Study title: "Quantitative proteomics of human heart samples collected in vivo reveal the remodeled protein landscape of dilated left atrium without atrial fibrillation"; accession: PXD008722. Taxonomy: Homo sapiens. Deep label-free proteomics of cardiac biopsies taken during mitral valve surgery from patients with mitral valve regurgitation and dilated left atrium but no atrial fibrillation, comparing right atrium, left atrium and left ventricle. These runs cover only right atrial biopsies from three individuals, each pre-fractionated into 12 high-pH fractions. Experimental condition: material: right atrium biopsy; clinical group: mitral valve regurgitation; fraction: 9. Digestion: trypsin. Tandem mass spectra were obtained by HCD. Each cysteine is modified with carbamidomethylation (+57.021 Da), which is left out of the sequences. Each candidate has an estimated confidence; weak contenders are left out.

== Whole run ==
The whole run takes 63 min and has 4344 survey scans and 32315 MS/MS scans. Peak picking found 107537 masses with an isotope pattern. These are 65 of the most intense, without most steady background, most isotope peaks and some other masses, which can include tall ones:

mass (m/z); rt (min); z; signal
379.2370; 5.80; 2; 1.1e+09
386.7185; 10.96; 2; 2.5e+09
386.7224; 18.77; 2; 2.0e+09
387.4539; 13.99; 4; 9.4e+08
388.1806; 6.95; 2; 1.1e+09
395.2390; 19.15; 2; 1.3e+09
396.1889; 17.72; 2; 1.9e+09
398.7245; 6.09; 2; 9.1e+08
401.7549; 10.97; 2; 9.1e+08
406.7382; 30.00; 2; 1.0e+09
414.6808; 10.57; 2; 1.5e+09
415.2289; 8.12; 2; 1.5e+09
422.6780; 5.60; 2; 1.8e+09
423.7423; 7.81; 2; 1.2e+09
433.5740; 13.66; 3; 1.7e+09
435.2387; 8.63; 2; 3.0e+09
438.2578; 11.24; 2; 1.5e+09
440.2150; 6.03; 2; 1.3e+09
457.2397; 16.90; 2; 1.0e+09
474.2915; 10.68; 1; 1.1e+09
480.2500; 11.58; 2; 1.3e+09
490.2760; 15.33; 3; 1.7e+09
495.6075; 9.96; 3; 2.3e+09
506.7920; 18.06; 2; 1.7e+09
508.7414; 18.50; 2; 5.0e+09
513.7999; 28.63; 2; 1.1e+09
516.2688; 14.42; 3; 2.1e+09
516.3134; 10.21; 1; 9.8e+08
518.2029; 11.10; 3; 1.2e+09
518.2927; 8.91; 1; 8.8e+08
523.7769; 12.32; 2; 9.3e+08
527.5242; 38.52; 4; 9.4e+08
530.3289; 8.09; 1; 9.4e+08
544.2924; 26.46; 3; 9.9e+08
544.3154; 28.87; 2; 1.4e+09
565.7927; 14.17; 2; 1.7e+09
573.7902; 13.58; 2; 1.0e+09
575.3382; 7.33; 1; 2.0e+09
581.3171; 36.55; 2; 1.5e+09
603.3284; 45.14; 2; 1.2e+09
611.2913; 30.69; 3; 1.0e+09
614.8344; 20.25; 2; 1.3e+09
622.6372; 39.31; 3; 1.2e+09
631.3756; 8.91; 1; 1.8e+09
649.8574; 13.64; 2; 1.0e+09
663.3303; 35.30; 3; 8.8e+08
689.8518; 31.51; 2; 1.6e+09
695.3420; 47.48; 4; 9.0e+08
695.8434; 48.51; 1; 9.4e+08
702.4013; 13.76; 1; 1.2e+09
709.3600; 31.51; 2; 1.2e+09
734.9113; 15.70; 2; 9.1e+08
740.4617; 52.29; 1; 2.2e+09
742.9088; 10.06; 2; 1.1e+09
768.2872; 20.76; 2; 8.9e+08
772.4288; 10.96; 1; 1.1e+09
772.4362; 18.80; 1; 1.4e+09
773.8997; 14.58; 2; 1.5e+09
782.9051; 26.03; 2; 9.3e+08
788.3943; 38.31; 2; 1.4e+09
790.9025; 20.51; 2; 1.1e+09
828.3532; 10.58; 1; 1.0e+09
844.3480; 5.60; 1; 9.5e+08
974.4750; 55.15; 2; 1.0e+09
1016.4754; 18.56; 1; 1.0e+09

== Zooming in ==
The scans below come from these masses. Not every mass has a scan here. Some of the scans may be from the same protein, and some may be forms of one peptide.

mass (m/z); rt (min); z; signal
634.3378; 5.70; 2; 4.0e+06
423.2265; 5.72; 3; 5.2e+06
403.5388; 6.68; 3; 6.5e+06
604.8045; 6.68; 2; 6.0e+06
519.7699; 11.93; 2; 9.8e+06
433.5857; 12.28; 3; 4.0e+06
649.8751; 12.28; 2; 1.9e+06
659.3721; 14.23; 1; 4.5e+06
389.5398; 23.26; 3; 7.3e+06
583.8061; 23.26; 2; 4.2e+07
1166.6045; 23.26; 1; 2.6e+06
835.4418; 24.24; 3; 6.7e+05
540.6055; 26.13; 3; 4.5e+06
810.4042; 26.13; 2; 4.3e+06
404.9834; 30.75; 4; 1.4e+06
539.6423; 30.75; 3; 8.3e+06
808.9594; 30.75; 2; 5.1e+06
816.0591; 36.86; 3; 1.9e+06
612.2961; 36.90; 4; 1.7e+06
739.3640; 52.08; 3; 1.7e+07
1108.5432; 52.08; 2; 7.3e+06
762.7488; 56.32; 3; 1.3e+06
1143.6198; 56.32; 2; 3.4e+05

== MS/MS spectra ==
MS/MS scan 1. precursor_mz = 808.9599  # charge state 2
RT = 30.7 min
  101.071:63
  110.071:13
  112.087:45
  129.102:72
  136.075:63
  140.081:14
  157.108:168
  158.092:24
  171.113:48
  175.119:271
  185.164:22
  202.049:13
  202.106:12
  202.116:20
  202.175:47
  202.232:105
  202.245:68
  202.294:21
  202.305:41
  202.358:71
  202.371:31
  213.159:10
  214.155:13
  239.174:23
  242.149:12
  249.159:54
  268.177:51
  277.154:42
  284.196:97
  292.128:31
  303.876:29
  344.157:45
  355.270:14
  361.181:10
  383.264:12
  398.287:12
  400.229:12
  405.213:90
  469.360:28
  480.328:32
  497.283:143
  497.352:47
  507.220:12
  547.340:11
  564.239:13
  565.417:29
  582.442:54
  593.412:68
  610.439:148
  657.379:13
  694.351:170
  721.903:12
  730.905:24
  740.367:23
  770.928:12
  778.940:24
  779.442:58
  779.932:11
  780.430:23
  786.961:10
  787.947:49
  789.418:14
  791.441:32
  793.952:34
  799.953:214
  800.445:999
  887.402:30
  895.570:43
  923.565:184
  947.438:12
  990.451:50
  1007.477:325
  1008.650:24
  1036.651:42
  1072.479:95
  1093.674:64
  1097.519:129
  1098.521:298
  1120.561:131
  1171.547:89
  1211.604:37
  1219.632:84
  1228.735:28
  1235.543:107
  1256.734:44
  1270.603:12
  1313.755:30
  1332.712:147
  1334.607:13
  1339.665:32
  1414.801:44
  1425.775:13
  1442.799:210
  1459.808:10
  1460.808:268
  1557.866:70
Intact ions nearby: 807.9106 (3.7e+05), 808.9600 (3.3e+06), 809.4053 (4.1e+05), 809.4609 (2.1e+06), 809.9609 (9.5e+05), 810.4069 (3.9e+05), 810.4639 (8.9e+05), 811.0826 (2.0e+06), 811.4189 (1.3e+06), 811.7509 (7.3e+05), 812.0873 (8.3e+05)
Marked peaks:
- y1, 175.119
- y3, 361.181
- y6, 694.351
- y9, 1007.477
- y10, 1120.561
- y11, 1219.632
- y12, 1332.712
- y13, 1460.808
- y13^2, 730.905
- b3, 398.287
- b4, 497.352
- b5, 610.439
- b8, 923.565
- b9, 1036.651
- b10, 1093.674
- b10^2, 547.340
- b11, 1256.734
- b12, 1313.755
- b12^2, 657.379
- b13, 1442.799
- b13^2, 721.903
- y1-H2O, 157.108
- y1-NH3, 158.092
- y3-NH3, 344.157
- y4-NH3, 507.220
- y5-NH3, 564.239
- y9-NH3, 990.451
- b2-NH3, 268.177
- b4-NH3, 480.328
- b5-NH3, 593.412
- b13-NH3, 1425.775
- a4, 469.360
- a5, 582.442
- a8, 895.570
- a9, 1008.650
- a11, 1228.735
- a13, 1414.801
- prec-H2O^2, 799.953
- prec-NH3^2, 800.445
- internal-LV-CO, 185.164
- internal-LV, 213.159
- immonium R-NH3, 112.087
- immonium Y, 136.075
Best candidate: RKLVIPSELGYGER
Match confidence: 99%
Other candidates: none
Protein: Peptidyl-prolyl cis-trans isomerase FKBP2 (FKBP2, P26885)
Likely interfering peptide: VALVYGQM[+15.9949]NEPPGAR, 2+, precursor 809.41. Ions: b2 171.113, b3 284.196, b4 383.264, y4 400.229, y5 497.283, y7 740.367, y8 887.402, y10 1072.479, y11 1235.543, y12 1334.607

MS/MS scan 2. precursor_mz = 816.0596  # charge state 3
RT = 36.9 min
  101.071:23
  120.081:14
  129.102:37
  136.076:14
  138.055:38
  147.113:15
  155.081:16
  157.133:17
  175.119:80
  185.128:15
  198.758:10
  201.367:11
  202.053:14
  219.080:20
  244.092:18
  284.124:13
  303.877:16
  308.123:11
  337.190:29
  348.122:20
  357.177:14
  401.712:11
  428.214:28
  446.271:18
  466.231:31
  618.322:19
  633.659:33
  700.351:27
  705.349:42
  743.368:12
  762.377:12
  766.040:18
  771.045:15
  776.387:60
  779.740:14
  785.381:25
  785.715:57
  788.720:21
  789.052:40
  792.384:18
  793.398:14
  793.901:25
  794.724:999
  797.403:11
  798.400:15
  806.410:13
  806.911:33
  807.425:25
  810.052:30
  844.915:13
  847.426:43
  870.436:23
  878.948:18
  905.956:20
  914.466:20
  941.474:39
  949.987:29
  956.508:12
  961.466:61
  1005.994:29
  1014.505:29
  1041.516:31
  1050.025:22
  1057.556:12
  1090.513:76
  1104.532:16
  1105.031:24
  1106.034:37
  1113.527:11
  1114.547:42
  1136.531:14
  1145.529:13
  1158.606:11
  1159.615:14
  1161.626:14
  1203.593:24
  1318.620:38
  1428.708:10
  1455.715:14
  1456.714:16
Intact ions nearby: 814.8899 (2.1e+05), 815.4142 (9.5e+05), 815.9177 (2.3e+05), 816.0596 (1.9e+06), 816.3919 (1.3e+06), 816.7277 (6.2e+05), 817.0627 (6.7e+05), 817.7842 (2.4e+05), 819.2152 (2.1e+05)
Marked peaks:
- y1, 175.119
- y6^2, 337.190
- y7^2, 401.712
- y8^2, 466.231
- y13^2, 793.901
- y15^2, 878.948
- y16^2, 914.466
- y17^2, 949.987
- y18^2, 1014.505
- y19^2, 1050.025
- y19^3, 700.351
- y20^2, 1114.547
- y20^3, 743.368
- y21^3, 792.384
- b2, 219.080
- b3, 348.122
- b11, 1145.529
- b21^2, 1136.531
- y15-NH3^2, 870.436
- y16-NH3^2, 905.956
- y17-NH3^2, 941.474
- y18-NH3^2, 1005.994
- y19-NH3^2, 1041.516
- y20-NH3^2, 1106.034
- b2-CH4SO, 155.081
- b3-CH4SO, 284.124
- prec-CH4SO^3, 794.724
- prec-H2O^3, 810.052
- immonium Q, 101.071
Best candidate: AM[+15.9949]EAEAAGLREQLEEEAAARER
Match confidence: 99%
Other candidates: none
Protein: Myosin-14 (MYH14, Q7Z406)

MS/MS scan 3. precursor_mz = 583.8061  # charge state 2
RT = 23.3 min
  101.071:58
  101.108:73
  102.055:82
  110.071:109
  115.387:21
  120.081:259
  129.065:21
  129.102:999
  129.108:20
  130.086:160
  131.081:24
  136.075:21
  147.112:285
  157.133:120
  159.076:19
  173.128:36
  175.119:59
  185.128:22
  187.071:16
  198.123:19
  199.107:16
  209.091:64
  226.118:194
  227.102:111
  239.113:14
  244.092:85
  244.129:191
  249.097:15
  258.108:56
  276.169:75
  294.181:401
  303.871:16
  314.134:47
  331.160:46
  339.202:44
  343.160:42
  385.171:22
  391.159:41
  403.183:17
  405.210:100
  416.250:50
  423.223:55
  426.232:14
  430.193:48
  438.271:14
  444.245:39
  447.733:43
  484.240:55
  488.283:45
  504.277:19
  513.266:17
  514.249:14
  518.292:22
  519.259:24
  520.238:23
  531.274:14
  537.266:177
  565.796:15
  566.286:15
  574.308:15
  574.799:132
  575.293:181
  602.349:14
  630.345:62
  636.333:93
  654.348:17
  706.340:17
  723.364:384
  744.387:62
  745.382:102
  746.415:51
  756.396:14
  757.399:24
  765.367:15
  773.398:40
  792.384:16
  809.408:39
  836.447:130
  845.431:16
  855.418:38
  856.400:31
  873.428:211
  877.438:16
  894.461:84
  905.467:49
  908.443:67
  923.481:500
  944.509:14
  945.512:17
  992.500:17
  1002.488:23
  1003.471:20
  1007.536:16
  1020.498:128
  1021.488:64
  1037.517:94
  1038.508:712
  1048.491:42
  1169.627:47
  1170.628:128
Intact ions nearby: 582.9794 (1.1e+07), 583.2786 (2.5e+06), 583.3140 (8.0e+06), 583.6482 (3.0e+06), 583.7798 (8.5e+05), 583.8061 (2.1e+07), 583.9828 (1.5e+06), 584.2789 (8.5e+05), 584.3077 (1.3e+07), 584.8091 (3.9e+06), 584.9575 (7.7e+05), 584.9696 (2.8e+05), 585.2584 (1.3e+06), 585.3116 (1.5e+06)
Marked peaks:
- y1, 147.112
- y2, 294.181
- y3, 423.223
- y4, 537.266
- y5, 636.333
- y6, 723.364
- y7, 836.447
- y8, 923.481
- y9, 1038.508
- b2, 244.129
- b3, 331.160
- b4, 444.245
- b5, 531.274
- b6, 630.345
- b7, 744.387
- b8, 873.428
- b9, 1020.498
- y1-H2O, 129.102
- y1-NH3, 130.086
- y2-H2O, 276.169
- y3-H2O, 405.210
- y4-H2O, 519.259
- y4-NH3, 520.238
- y6-NH3, 706.340
- y8-H2O, 905.467
- y9-NH3, 1021.488
- b2-H2O, 226.118
- b2-NH3, 227.102
- b3-NH3, 314.134
- b4-H2O, 426.232
- b5-H2O, 513.266
- b5-NH3, 514.249
- b8-H2O, 855.418
- b8-NH3, 856.400
- b9-H2O, 1002.488
- b9-NH3, 1003.471
- a1, 101.108
- a4, 416.250
- a6, 602.349
- a8, 845.431
- a9, 992.500
- prec-H2O^2, 574.799
- prec-NH3^2, 575.293
- internal-NE, 244.092
- internal-VNE, 343.160
- internal-NEF, 391.159
- internal-DSLS, 403.183
- internal-SVNE, 430.193
- immonium E, 102.055
- immonium F, 120.081
Best candidate: KDSLSVNEFK
Match confidence: 99%
Other candidates: none
Protein: Protein S100-A13 (S100A13, Q99584)

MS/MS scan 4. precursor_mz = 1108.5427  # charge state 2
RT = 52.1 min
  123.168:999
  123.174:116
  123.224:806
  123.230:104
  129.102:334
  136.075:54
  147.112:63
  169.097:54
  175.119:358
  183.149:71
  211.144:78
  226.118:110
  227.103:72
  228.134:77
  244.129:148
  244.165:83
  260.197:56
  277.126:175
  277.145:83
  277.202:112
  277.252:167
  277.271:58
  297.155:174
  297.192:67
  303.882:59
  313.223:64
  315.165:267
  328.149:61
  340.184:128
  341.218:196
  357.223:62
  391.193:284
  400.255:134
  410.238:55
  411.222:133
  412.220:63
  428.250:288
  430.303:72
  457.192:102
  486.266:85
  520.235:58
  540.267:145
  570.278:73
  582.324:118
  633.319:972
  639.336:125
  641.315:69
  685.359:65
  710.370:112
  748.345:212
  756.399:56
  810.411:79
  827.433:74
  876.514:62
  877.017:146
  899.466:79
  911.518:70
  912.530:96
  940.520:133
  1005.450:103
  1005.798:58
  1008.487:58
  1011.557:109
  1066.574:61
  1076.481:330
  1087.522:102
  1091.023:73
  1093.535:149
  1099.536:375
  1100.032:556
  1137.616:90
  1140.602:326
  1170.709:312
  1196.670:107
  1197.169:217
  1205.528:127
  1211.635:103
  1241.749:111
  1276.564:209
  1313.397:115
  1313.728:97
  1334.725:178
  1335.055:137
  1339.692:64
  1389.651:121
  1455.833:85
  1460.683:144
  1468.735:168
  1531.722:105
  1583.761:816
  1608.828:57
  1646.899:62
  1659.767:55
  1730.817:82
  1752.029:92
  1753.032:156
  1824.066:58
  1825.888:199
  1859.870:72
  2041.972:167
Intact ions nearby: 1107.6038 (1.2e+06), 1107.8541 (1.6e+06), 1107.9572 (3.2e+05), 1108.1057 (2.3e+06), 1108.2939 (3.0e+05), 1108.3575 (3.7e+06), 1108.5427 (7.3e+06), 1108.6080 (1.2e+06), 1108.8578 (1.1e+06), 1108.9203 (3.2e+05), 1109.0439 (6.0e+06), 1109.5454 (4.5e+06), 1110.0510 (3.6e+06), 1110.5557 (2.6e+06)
Marked peaks:
- y1, 175.119
- y3, 391.193
- y4, 520.235
- y5, 633.319
- y6, 748.345
- y8, 1005.450
- y9, 1076.481
- y10, 1205.528
- y11, 1276.564
- y12, 1389.651
- y13, 1460.683
- y14, 1531.722
- y15, 1659.767
- y16, 1730.817
- y17, 1859.870
- y18^2, 1008.487
- b3, 357.223
- b4, 486.266
- b6, 685.359
- b7, 756.399
- b8, 827.433
- b9, 940.520
- b10, 1011.557
- b11, 1140.602
- b12, 1211.635
- b13, 1339.692
- b14, 1468.735
- b15, 1583.761
- b17, 1825.888
- b19, 2041.972
- b8-NH3, 810.411
- a9, 912.530
- prec-H2O^2, 1099.536
- prec-NH3^2, 1100.032
Best candidate: SLREAQAALAEAQEDLESER
Match confidence: 99%
Other candidates: none
Protein: Myosin-14 (MYH14, Q7Z406)

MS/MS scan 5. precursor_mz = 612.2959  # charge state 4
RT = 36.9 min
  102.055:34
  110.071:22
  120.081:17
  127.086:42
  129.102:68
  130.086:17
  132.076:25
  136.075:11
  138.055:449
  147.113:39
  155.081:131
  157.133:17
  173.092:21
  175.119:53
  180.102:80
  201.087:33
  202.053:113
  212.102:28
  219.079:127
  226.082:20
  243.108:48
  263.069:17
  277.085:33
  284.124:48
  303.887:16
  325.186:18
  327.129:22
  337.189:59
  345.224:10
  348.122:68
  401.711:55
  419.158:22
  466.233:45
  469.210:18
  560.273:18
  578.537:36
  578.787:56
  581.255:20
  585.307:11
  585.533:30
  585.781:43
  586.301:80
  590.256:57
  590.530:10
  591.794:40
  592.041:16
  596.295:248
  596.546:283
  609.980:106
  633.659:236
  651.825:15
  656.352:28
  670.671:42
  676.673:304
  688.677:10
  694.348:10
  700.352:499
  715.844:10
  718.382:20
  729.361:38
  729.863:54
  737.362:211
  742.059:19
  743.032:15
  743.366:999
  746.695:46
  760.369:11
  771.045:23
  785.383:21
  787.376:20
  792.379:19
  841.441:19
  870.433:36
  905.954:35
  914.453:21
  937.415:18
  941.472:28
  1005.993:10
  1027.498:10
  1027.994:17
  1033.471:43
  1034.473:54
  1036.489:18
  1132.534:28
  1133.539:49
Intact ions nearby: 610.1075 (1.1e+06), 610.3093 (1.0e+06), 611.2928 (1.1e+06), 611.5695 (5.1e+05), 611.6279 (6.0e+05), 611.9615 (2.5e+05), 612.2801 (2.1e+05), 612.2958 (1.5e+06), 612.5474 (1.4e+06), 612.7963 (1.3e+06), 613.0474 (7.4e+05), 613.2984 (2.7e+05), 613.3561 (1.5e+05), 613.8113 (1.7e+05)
The same neutral mass as scan 2, in a different charge state and at about the same time. Recurring here: that scan's b3, y1, y6^2, y7^2, y8^2, y19^3, y20^3 and y21^3.
Marked peaks:
- y1, 175.119
- y6^2, 337.189
- y7^2, 401.711
- y8^2, 466.233
- y12^2, 715.844
- y15^3, 586.301
- y16^3, 609.980
- y17^3, 633.659
- y18^3, 676.673
- y19^3, 700.352
- y20^3, 743.366
- y21^3, 792.379
- b2, 219.079
- b3, 348.122
- b4, 419.158
- y5-NH3, 585.307
- y6-NH3, 656.352
- y7-NH3, 785.383
- y10-NH3^2, 578.787
- y15-NH3^2, 870.433
- y16-NH3^2, 905.954
- y17-NH3^2, 941.472
- y18-NH3^2, 1005.993
- b2-CH4SO, 155.081
- b3-CH4SO, 284.124
- prec-CH4SO^4, 596.295
- internal-EA-CO, 173.092
- internal-EA, 201.087
- internal-M[+15.9949]E, 277.085
- immonium E, 102.055
- prec-CH4SO^4 iso1, 596.546
Best candidate: AM[+15.9949]EAEAAGLREQLEEEAAARER
Match confidence: 99%
Other candidates: none
Protein: Myosin-14 (MYH14, Q7Z406)
Likely interfering peptide: IM[+15.9949]DPNIVGSEHYDVAR, 3+, precursor 611.29. Ions: y3 345.224, y6 760.369, y9 1033.471, y10 1132.534

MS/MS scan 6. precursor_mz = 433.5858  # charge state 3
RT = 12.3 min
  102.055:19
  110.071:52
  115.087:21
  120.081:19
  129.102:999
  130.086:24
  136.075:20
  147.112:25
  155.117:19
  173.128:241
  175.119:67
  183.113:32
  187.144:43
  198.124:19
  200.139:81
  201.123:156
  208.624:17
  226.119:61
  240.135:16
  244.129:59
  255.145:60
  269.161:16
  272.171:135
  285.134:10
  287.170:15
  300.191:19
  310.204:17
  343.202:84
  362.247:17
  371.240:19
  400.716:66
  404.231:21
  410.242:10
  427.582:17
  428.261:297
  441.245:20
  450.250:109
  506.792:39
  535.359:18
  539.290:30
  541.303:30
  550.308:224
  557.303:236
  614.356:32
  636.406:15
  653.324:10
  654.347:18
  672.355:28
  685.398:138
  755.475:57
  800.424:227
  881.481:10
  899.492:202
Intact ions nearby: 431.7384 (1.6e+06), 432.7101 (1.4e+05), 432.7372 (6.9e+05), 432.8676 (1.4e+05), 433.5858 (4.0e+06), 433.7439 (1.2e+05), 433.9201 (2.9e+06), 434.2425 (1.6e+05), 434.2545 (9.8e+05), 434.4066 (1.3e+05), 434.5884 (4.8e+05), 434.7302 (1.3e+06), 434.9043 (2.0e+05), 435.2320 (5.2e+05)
Marked peaks:
- y1, 175.119
- y2, 272.171
- y3, 371.240
- y4, 428.261
- y5, 557.303
- y6, 685.398
- y6^2, 343.202
- y7, 800.424
- y7^2, 400.716
- y8, 899.492
- y8^2, 450.250
- y9^2, 506.792
- y10^2, 550.308
- b2, 200.139
- b3, 287.170
- b6, 614.356
- y2-NH3, 255.145
- y5-H2O, 539.290
- y8-H2O, 881.481
- y8-H2O^2, 441.245
- y10-H2O^2, 541.303
- b2-NH3, 183.113
- b3-H2O, 269.161
- prec-H2O^3, 427.582
- internal-SI-CO, 173.128
- internal-SI, 201.123
- internal-DK, 244.129
- internal-SIV, 300.191
- immonium E, 102.055
Best candidate: AKSIVDKEGVPR
Match confidence: 99%
Other candidates: none
Protein: Eukaryotic translation initiation factor 3 subunit C-like protein (EIF3CL, B5ME19) (or a close relative)

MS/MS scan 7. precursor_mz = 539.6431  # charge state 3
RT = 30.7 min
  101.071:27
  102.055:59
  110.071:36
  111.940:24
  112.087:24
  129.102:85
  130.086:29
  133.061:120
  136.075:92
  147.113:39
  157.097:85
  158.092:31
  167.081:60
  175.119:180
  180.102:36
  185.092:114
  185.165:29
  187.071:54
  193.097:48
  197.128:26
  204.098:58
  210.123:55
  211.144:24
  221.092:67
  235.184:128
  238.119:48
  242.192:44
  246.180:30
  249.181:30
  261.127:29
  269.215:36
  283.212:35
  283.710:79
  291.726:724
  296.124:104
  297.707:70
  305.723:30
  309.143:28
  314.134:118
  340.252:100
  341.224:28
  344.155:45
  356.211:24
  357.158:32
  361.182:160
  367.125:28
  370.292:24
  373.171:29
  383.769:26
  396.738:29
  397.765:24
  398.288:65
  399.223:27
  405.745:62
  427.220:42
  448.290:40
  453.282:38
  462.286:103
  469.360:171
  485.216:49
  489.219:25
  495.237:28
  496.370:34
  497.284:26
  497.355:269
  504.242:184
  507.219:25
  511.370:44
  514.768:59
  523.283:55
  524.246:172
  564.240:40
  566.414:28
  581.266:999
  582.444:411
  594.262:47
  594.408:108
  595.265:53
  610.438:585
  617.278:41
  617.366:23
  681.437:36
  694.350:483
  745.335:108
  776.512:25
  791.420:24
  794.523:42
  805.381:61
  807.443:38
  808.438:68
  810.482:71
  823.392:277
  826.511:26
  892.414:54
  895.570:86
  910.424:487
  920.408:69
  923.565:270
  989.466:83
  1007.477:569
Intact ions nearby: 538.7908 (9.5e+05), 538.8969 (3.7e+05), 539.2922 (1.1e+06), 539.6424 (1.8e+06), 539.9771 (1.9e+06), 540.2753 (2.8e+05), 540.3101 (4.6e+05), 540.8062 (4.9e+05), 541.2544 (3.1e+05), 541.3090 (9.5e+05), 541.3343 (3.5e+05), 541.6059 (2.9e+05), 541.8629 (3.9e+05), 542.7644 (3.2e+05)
The same neutral mass as scan 1, in a different charge state and at about the same time. The peaks in common include that scan's b3, b4, b5, b8, y1, y3, y6 and y9.
Marked peaks:
- y1, 175.119
- y3, 361.182
- y4, 524.246
- y5, 581.266
- y6, 694.350
- y7, 823.392
- y8, 910.424
- y9, 1007.477
- y9^2, 504.242
- b3, 398.288
- b4, 497.355
- b4^2, 249.181
- b5, 610.438
- b5^2, 305.723
- b7, 794.523
- b7^2, 397.765
- b8, 923.565
- b8^2, 462.286
- y1-NH3, 158.092
- y3-NH3, 344.155
- y4-NH3, 507.219
- y5-NH3, 564.240
- y7-H2O, 805.381
- y8-H2O, 892.414
- y9-H2O, 989.466
- y9-H2O^2, 495.237
- b7-H2O, 776.512
- b8-H2O^2, 453.282
- a3, 370.292
- a4, 469.360
- a5, 582.444
- a8, 895.570
- internal-PS-CO, 157.097
- internal-PS-H2O, 167.081
- internal-PS, 185.092
- internal-GE, 187.071
- internal-GY-CO, 193.097
- internal-IP, 211.144
- internal-GY, 221.092
- internal-PSE-H2O, 296.124
- internal-PSE, 314.134
- internal-IPSE, 427.220
- immonium E, 102.055
- immonium R-NH3, 112.087
- immonium Y, 136.075
Best candidate: RKLVIPSELGYGER
Match confidence: 99%
Other candidates: none
Protein: Peptidyl-prolyl cis-trans isomerase FKBP2 (FKBP2, P26885)

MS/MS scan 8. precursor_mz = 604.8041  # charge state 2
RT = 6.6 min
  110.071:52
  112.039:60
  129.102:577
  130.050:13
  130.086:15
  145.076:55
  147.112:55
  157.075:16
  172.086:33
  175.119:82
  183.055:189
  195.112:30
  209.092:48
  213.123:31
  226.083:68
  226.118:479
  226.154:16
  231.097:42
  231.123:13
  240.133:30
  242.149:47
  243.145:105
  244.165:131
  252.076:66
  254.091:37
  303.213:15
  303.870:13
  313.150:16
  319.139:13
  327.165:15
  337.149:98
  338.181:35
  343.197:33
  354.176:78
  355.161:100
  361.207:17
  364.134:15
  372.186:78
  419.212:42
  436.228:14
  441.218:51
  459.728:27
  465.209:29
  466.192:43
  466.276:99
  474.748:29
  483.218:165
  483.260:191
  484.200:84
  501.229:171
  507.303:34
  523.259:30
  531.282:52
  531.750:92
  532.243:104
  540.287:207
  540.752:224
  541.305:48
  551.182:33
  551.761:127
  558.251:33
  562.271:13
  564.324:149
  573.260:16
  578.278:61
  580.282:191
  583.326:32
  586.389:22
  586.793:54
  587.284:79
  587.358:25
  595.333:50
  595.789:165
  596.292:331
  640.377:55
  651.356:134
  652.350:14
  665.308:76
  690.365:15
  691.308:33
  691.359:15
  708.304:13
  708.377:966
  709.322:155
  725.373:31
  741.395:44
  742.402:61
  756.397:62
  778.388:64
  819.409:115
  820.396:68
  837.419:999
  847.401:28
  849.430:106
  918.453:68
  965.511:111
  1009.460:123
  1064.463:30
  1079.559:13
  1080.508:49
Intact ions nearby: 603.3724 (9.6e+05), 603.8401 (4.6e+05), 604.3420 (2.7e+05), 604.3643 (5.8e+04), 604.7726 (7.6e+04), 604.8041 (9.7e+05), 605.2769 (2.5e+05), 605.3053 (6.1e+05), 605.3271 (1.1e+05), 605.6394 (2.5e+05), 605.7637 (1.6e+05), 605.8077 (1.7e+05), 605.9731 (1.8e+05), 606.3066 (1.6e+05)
Marked peaks:
- y1, 147.112
- y2, 303.213
- y4, 507.303
- y5, 564.324
- y6, 651.356
- y7, 708.377
- y8, 837.419
- y8^2, 419.212
- y9, 965.511
- y9^2, 483.260
- y10, 1079.559
- y10^2, 540.287
- b1, 130.050
- b3, 372.186
- b4, 501.229
- b5, 558.251
- b10^2, 531.750
- y1-H2O, 129.102
- y1-NH3, 130.086
- y7-H2O, 690.365
- y8-H2O, 819.409
- y8-NH3, 820.396
- y9-NH3^2, 474.748
- b2-H2O, 226.083
- b3-H2O, 354.176
- b3-NH3, 355.161
- b4-H2O, 483.218
- b4-NH3, 484.200
- prec-NH3^2, 596.292
- internal-NK, 243.145
Best candidate: [+42.0106]-SNKEGSGGFRK
Match confidence: 99%
Other candidates: none
Protein: Translin-associated protein X (TSNAX, Q99598)

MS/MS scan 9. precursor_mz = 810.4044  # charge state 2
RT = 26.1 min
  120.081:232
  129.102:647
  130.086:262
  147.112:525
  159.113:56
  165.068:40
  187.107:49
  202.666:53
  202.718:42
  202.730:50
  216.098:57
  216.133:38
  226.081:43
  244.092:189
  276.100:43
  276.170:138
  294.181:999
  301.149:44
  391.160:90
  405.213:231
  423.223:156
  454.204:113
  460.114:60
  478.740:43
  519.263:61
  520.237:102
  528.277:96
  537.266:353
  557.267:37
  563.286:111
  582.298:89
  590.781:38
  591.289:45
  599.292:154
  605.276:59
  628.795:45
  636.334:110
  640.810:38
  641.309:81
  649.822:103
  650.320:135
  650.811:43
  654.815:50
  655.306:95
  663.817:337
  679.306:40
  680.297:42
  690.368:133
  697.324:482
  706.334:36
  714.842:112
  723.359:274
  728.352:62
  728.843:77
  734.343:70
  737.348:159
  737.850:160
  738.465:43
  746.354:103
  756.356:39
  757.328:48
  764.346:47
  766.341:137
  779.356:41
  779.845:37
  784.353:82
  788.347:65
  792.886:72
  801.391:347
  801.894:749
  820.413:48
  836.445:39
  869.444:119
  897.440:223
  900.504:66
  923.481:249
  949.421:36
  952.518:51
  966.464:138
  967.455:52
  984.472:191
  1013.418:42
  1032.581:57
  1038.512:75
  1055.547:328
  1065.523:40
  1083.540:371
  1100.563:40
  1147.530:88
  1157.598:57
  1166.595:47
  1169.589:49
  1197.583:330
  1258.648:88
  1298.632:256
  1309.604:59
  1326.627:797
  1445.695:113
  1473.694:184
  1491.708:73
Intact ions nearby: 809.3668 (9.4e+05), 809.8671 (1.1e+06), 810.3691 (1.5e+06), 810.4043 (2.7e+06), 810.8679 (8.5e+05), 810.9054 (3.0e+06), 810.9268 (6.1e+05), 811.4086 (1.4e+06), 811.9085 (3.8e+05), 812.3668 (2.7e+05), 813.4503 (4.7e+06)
Relative to scan 3, this peptide measures about 453.20 Da heavier. The peaks in common include that scan's y2, y3, y4, y5, y6, y7, y8 and y9. Shifted by that mass: that scan's b2 to 697.324 (b6 here), b3 to 784.353 (b7 here), b4 to 897.440 (b8 here), b5 to 984.472 (b9 here), b6 to 1083.540 (b10 here).
Marked peaks:
- y1, 147.112
- y2, 294.181
- y3, 423.223
- y4, 537.266
- y5, 636.334
- y6, 723.359
- y7, 836.445
- y8, 923.481
- y9, 1038.512
- y10, 1166.595
- y12^2, 690.368
- b4, 454.204
- b5, 582.298
- b6, 697.324
- b7, 784.353
- b8, 897.440
- b9, 984.472
- b10, 1083.540
- b11, 1197.583
- b11^2, 599.292
- b12, 1326.627
- b12^2, 663.817
- b13, 1473.694
- b13^2, 737.348
- y1-H2O, 129.102
- y1-NH3, 130.086
- y2-H2O, 276.170
- y3-H2O, 405.213
- y4-NH3, 520.237
- y6-NH3, 706.334
- b6-NH3, 680.297
- b7-H2O, 766.341
- b9-H2O, 966.464
- b10-H2O, 1065.523
- b11-NH3^2, 590.781
- b12-NH3, 1309.604
- b12-H2O^2, 654.815
- b12-NH3^2, 655.306
- b13-H2O^2, 728.352
- b13-NH3^2, 728.843
- a8, 869.444
- a10, 1055.547
- a11, 1169.589
- a12, 1298.632
- a13, 1445.695
- prec-H2O^2, 801.391
- prec-NH3^2, 801.894
- internal-SV-CO, 159.113
- internal-SV, 187.107
- internal-NE-CO, 216.098
- internal-NE-H2O, 226.081
- internal-NE, 244.092
- internal-SVN, 301.149
- internal-NEF, 391.160
- immonium F, 120.081
- b13^2 iso1, 737.850
Best candidate: [-17.0265]-QEGRKDSLSVNEFK
Match confidence: 99%
Other candidates: none
Protein: Protein S100-A13 (S100A13, Q99584)

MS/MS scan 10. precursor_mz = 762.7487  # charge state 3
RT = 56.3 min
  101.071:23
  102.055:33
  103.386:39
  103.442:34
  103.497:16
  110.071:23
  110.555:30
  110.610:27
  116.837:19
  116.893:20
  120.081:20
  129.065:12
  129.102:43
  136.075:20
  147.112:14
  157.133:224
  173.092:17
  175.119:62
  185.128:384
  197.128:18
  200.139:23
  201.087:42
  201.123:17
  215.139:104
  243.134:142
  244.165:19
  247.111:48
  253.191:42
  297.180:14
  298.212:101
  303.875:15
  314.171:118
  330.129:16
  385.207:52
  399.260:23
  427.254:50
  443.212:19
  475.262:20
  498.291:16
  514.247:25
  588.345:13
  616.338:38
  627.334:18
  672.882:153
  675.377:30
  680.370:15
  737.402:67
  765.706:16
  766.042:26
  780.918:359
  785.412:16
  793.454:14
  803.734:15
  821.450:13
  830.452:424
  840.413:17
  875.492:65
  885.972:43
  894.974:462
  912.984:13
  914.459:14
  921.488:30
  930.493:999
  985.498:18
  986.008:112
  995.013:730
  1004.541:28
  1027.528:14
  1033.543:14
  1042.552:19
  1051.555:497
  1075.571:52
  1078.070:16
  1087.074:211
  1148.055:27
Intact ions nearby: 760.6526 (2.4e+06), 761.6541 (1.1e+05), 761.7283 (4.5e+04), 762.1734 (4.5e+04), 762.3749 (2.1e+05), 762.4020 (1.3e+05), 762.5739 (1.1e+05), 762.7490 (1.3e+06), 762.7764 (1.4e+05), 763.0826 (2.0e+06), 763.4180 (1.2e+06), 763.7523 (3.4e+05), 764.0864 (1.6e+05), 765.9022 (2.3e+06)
Marked peaks:
- y1, 175.119
- y4, 475.262
- y5, 588.345
- y6, 675.377
- y8, 875.492
- y9, 1004.541
- y10, 1075.571
- y11^2, 616.338
- y12^2, 672.882
- y13^2, 737.402
- y14^2, 780.918
- y15^2, 830.452
- y16^2, 894.974
- y17^2, 930.493
- y18^2, 995.013
- y19^2, 1051.555
- y20^2, 1087.074
- b2, 185.128
- b3, 298.212
- b4, 427.254
- b5, 498.291
- b6, 627.334
- y15-H2O^2, 821.450
- y16-H2O^2, 885.972
- y17-H2O^2, 921.488
- y18-H2O^2, 986.008
- y19-H2O^2, 1042.552
- y20-H2O^2, 1078.070
- a2, 157.133
- a4, 399.260
- internal-TA, 173.092
- internal-EA, 201.087
- internal-LS, 201.123
- internal-LE-CO, 215.139
- internal-LE, 243.134
- internal-ALE, 314.171
- internal-EAE, 330.129
- internal-ALEA, 385.207
- internal-LEAE, 443.212
- immonium Q, 101.071
- immonium E, 102.055
Best candidate: LALEAEVSELRAELSSLQTAR
Match confidence: 99%
Other candidates: none
Protein: Myosin-14 (MYH14, Q7Z406)

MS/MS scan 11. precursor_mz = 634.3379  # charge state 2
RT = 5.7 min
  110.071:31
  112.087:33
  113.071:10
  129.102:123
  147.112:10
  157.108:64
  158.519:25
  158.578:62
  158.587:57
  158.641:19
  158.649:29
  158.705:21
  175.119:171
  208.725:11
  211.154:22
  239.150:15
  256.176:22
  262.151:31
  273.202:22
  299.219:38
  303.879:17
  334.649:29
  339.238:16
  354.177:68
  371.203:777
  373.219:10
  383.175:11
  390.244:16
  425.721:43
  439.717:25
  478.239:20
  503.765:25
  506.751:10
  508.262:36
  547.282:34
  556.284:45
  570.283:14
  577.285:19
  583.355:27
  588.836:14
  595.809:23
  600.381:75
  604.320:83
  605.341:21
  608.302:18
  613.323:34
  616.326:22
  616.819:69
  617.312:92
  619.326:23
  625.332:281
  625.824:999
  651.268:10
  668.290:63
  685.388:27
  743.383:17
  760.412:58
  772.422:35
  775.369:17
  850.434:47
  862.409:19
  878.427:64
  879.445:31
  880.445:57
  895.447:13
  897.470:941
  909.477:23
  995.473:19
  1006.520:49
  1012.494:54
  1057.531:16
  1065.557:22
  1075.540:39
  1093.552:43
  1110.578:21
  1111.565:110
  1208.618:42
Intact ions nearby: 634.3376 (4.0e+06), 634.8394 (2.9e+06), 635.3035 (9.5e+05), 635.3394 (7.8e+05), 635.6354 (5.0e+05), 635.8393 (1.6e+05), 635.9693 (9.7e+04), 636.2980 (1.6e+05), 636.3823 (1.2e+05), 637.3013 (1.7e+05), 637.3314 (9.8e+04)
Marked peaks:
- y1, 175.119
- y2, 262.151
- y3, 390.244
- y5, 600.381
- y6, 760.412
- y7, 897.470
- y8, 1012.494
- y8^2, 506.751
- y9, 1111.565
- y9^2, 556.284
- b2, 256.176
- b3, 371.203
- b4, 508.262
- b5, 668.290
- b5^2, 334.649
- b6^2, 383.175
- b7, 878.427
- b7^2, 439.717
- b8, 1006.520
- b8^2, 503.765
- b9, 1093.552
- b9^2, 547.282
- y1-H2O, 157.108
- y3-NH3, 373.219
- y5-NH3, 583.355
- y6-NH3, 743.383
- y7-NH3, 880.445
- y8-NH3, 995.473
- b2-NH3, 239.150
- b3-NH3, 354.177
- b5-NH3, 651.268
- b9-H2O, 1075.540
- a7, 850.434
- a9, 1065.557
- prec-H2O^2, 625.332
- prec-NH3^2, 625.824
- internal-PIK, 339.238
- immonium H, 110.071
- immonium R-NH3, 112.087
Best candidate: RVDHCPIKSR
Match confidence: 99%
Other candidates: none
Protein: Peptidyl-prolyl cis-trans isomerase FKBP2 (FKBP2, P26885)

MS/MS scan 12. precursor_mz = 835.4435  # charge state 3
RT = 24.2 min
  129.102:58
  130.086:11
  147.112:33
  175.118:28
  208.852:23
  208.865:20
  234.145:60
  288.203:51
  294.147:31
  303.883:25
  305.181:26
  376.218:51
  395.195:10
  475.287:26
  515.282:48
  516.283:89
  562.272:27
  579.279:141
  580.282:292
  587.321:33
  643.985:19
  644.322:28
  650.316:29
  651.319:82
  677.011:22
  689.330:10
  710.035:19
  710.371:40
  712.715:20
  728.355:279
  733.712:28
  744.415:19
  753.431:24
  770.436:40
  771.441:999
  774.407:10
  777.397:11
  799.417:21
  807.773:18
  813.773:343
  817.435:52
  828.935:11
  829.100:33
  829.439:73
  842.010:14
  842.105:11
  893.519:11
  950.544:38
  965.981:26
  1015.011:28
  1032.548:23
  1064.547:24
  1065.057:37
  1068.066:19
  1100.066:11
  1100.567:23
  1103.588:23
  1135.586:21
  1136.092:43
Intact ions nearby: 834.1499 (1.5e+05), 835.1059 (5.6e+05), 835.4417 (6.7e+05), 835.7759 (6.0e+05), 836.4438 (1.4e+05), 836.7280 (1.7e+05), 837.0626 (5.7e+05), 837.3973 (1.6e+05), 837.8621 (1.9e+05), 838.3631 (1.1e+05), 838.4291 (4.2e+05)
Marked peaks:
- y1, 147.112
- y2, 234.145
- y3, 305.181
- y4, 376.218
- y5, 475.287
- y14^2, 777.397
- b8, 893.519
- b9, 950.544
- b18^2, 1015.011
- b19^2, 1064.547
- b20^2, 1100.066
- b21^2, 1135.586
- y1-NH3, 130.086
- a2, 129.102
- prec-CH4SO^3, 813.773
- prec-H2O^3, 829.100
- prec-NH3^3, 829.439
- b19^2 iso1, 1065.057
- b20^2 iso1, 1100.567
- b21^2 iso1, 1136.092
Best candidate: VGERQPLLGPPESM[+15.9949]REHVVAASK via the M+1 peak
Match confidence: 80%
Other candidates: none
Protein: Eukaryotic translation initiation factor 3 subunit C-like protein (EIF3CL, B5ME19) (or a close relative), if the peptide is right

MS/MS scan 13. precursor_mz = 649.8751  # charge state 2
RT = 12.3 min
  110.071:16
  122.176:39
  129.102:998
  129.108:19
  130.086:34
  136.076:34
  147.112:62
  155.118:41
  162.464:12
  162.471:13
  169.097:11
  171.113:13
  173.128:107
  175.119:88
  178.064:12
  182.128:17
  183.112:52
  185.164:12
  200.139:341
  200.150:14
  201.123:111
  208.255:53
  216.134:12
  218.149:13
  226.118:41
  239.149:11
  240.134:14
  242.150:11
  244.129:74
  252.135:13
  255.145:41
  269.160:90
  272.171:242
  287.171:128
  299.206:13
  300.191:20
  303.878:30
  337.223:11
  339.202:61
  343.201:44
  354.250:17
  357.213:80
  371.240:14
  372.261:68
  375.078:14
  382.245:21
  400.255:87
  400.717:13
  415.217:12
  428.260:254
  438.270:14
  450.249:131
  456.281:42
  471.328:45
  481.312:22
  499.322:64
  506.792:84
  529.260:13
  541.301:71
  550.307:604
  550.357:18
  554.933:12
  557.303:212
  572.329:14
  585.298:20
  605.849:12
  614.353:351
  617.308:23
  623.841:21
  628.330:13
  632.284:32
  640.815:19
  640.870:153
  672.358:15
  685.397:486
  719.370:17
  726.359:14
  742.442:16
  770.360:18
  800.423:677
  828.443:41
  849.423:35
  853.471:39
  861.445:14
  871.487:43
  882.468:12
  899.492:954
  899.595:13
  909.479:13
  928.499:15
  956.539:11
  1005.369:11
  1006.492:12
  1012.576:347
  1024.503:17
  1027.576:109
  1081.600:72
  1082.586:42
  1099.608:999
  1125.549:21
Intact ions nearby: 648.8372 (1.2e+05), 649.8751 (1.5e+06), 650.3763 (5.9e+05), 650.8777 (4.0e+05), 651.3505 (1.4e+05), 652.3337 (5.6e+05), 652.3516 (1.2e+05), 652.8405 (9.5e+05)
Same neutral mass as scan 6, at another charge and at about the same time. Recurring here: scan 6's y6, y6^2, y7, y7^2, y8, y8^2, y9^2 and y10^2.
Marked peaks:
- y1, 175.119
- y2, 272.171
- y3, 371.240
- y4, 428.260
- y5, 557.303
- y6, 685.397
- y6^2, 343.201
- y7, 800.423
- y7^2, 400.717
- y8, 899.492
- y8^2, 450.249
- y9, 1012.576
- y9^2, 506.792
- y10, 1099.608
- y10^2, 550.307
- b2, 200.139
- b3, 287.171
- b4, 400.255
- b5, 499.322
- b6, 614.353
- b7, 742.442
- b8, 871.487
- b9, 928.499
- b10, 1027.576
- y2-NH3, 255.145
- y8-NH3, 882.468
- y10-H2O, 1081.600
- y10-NH3, 1082.586
- y10-H2O^2, 541.301
- b2-H2O, 182.128
- b2-NH3, 183.112
- b3-H2O, 269.160
- b4-H2O, 382.245
- b5-H2O, 481.312
- b8-H2O, 853.471
- a4, 372.261
- a5, 471.328
- prec-H2O^2, 640.870
- internal-SI-CO, 173.128
- internal-SI, 201.123
- internal-KS, 216.134
- internal-DK, 244.129
- internal-SIV, 300.191
- internal-SIVD, 415.217
- internal-IVDK, 456.281
Best candidate: AKSIVDKEGVPR
Match confidence: 99%
Other candidates: none
Protein: Eukaryotic translation initiation factor 3 subunit C-like protein (EIF3CL, B5ME19) (or a close relative)

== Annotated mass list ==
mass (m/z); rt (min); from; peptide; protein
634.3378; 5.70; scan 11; RVDHCPIKSR; FKBP2
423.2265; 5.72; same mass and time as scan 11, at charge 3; RVDHCPIKSR; FKBP2
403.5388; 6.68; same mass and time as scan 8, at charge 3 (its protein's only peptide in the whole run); [+42.0106]-SNKEGSGGFRK; TSNAX (rests on one peptide)
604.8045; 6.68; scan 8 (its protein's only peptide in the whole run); [+42.0106]-SNKEGSGGFRK; TSNAX (rests on one peptide)
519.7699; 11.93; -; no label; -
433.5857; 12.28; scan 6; AKSIVDKEGVPR; EIF3CL (or a close relative)
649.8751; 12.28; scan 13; AKSIVDKEGVPR; EIF3CL (or a close relative)
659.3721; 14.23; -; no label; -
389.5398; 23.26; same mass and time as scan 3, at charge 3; KDSLSVNEFK; S100A13
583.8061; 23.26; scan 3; KDSLSVNEFK; S100A13
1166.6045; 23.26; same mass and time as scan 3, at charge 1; KDSLSVNEFK; S100A13
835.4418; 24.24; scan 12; VGERQPLLGPPESM[+15.9949]REHVVAASK via the M+1 peak (uncertain); EIF3CL (or a close relative), if the peptide is right
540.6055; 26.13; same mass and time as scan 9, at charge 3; [-17.0265]-QEGRKDSLSVNEFK; S100A13
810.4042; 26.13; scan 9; [-17.0265]-QEGRKDSLSVNEFK; S100A13
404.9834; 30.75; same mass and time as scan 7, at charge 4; RKLVIPSELGYGER; FKBP2
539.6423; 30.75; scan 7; RKLVIPSELGYGER; FKBP2
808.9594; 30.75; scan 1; RKLVIPSELGYGER; FKBP2
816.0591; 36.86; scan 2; AM[+15.9949]EAEAAGLREQLEEEAAARER; MYH14
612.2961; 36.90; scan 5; AM[+15.9949]EAEAAGLREQLEEEAAARER; MYH14
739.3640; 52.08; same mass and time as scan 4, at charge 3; SLREAQAALAEAQEDLESER; MYH14
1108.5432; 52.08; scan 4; SLREAQAALAEAQEDLESER; MYH14
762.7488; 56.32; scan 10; LALEAEVSELRAELSSLQTAR; MYH14
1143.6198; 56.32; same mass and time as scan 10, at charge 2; LALEAEVSELRAELSSLQTAR; MYH14

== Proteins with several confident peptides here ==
- Scans 1, 7 and 11: 2 peptides of Peptidyl-prolyl cis-trans isomerase FKBP2 (FKBP2, P26885). These scans cover residues 38-47 and 102-115 of its 142 residues.
- Scans 2, 4, 5 and 10: 3 peptides of Myosin-14 (MYH14, Q7Z406). These scans cover residues 1129-1148, 1244-1264 and 1357-1378 of its 1995 residues.
- Scans 3 and 9: 2 peptides of Protein S100-A13 (S100A13, Q99584). These scans cover residues 26-39 of its 98 residues.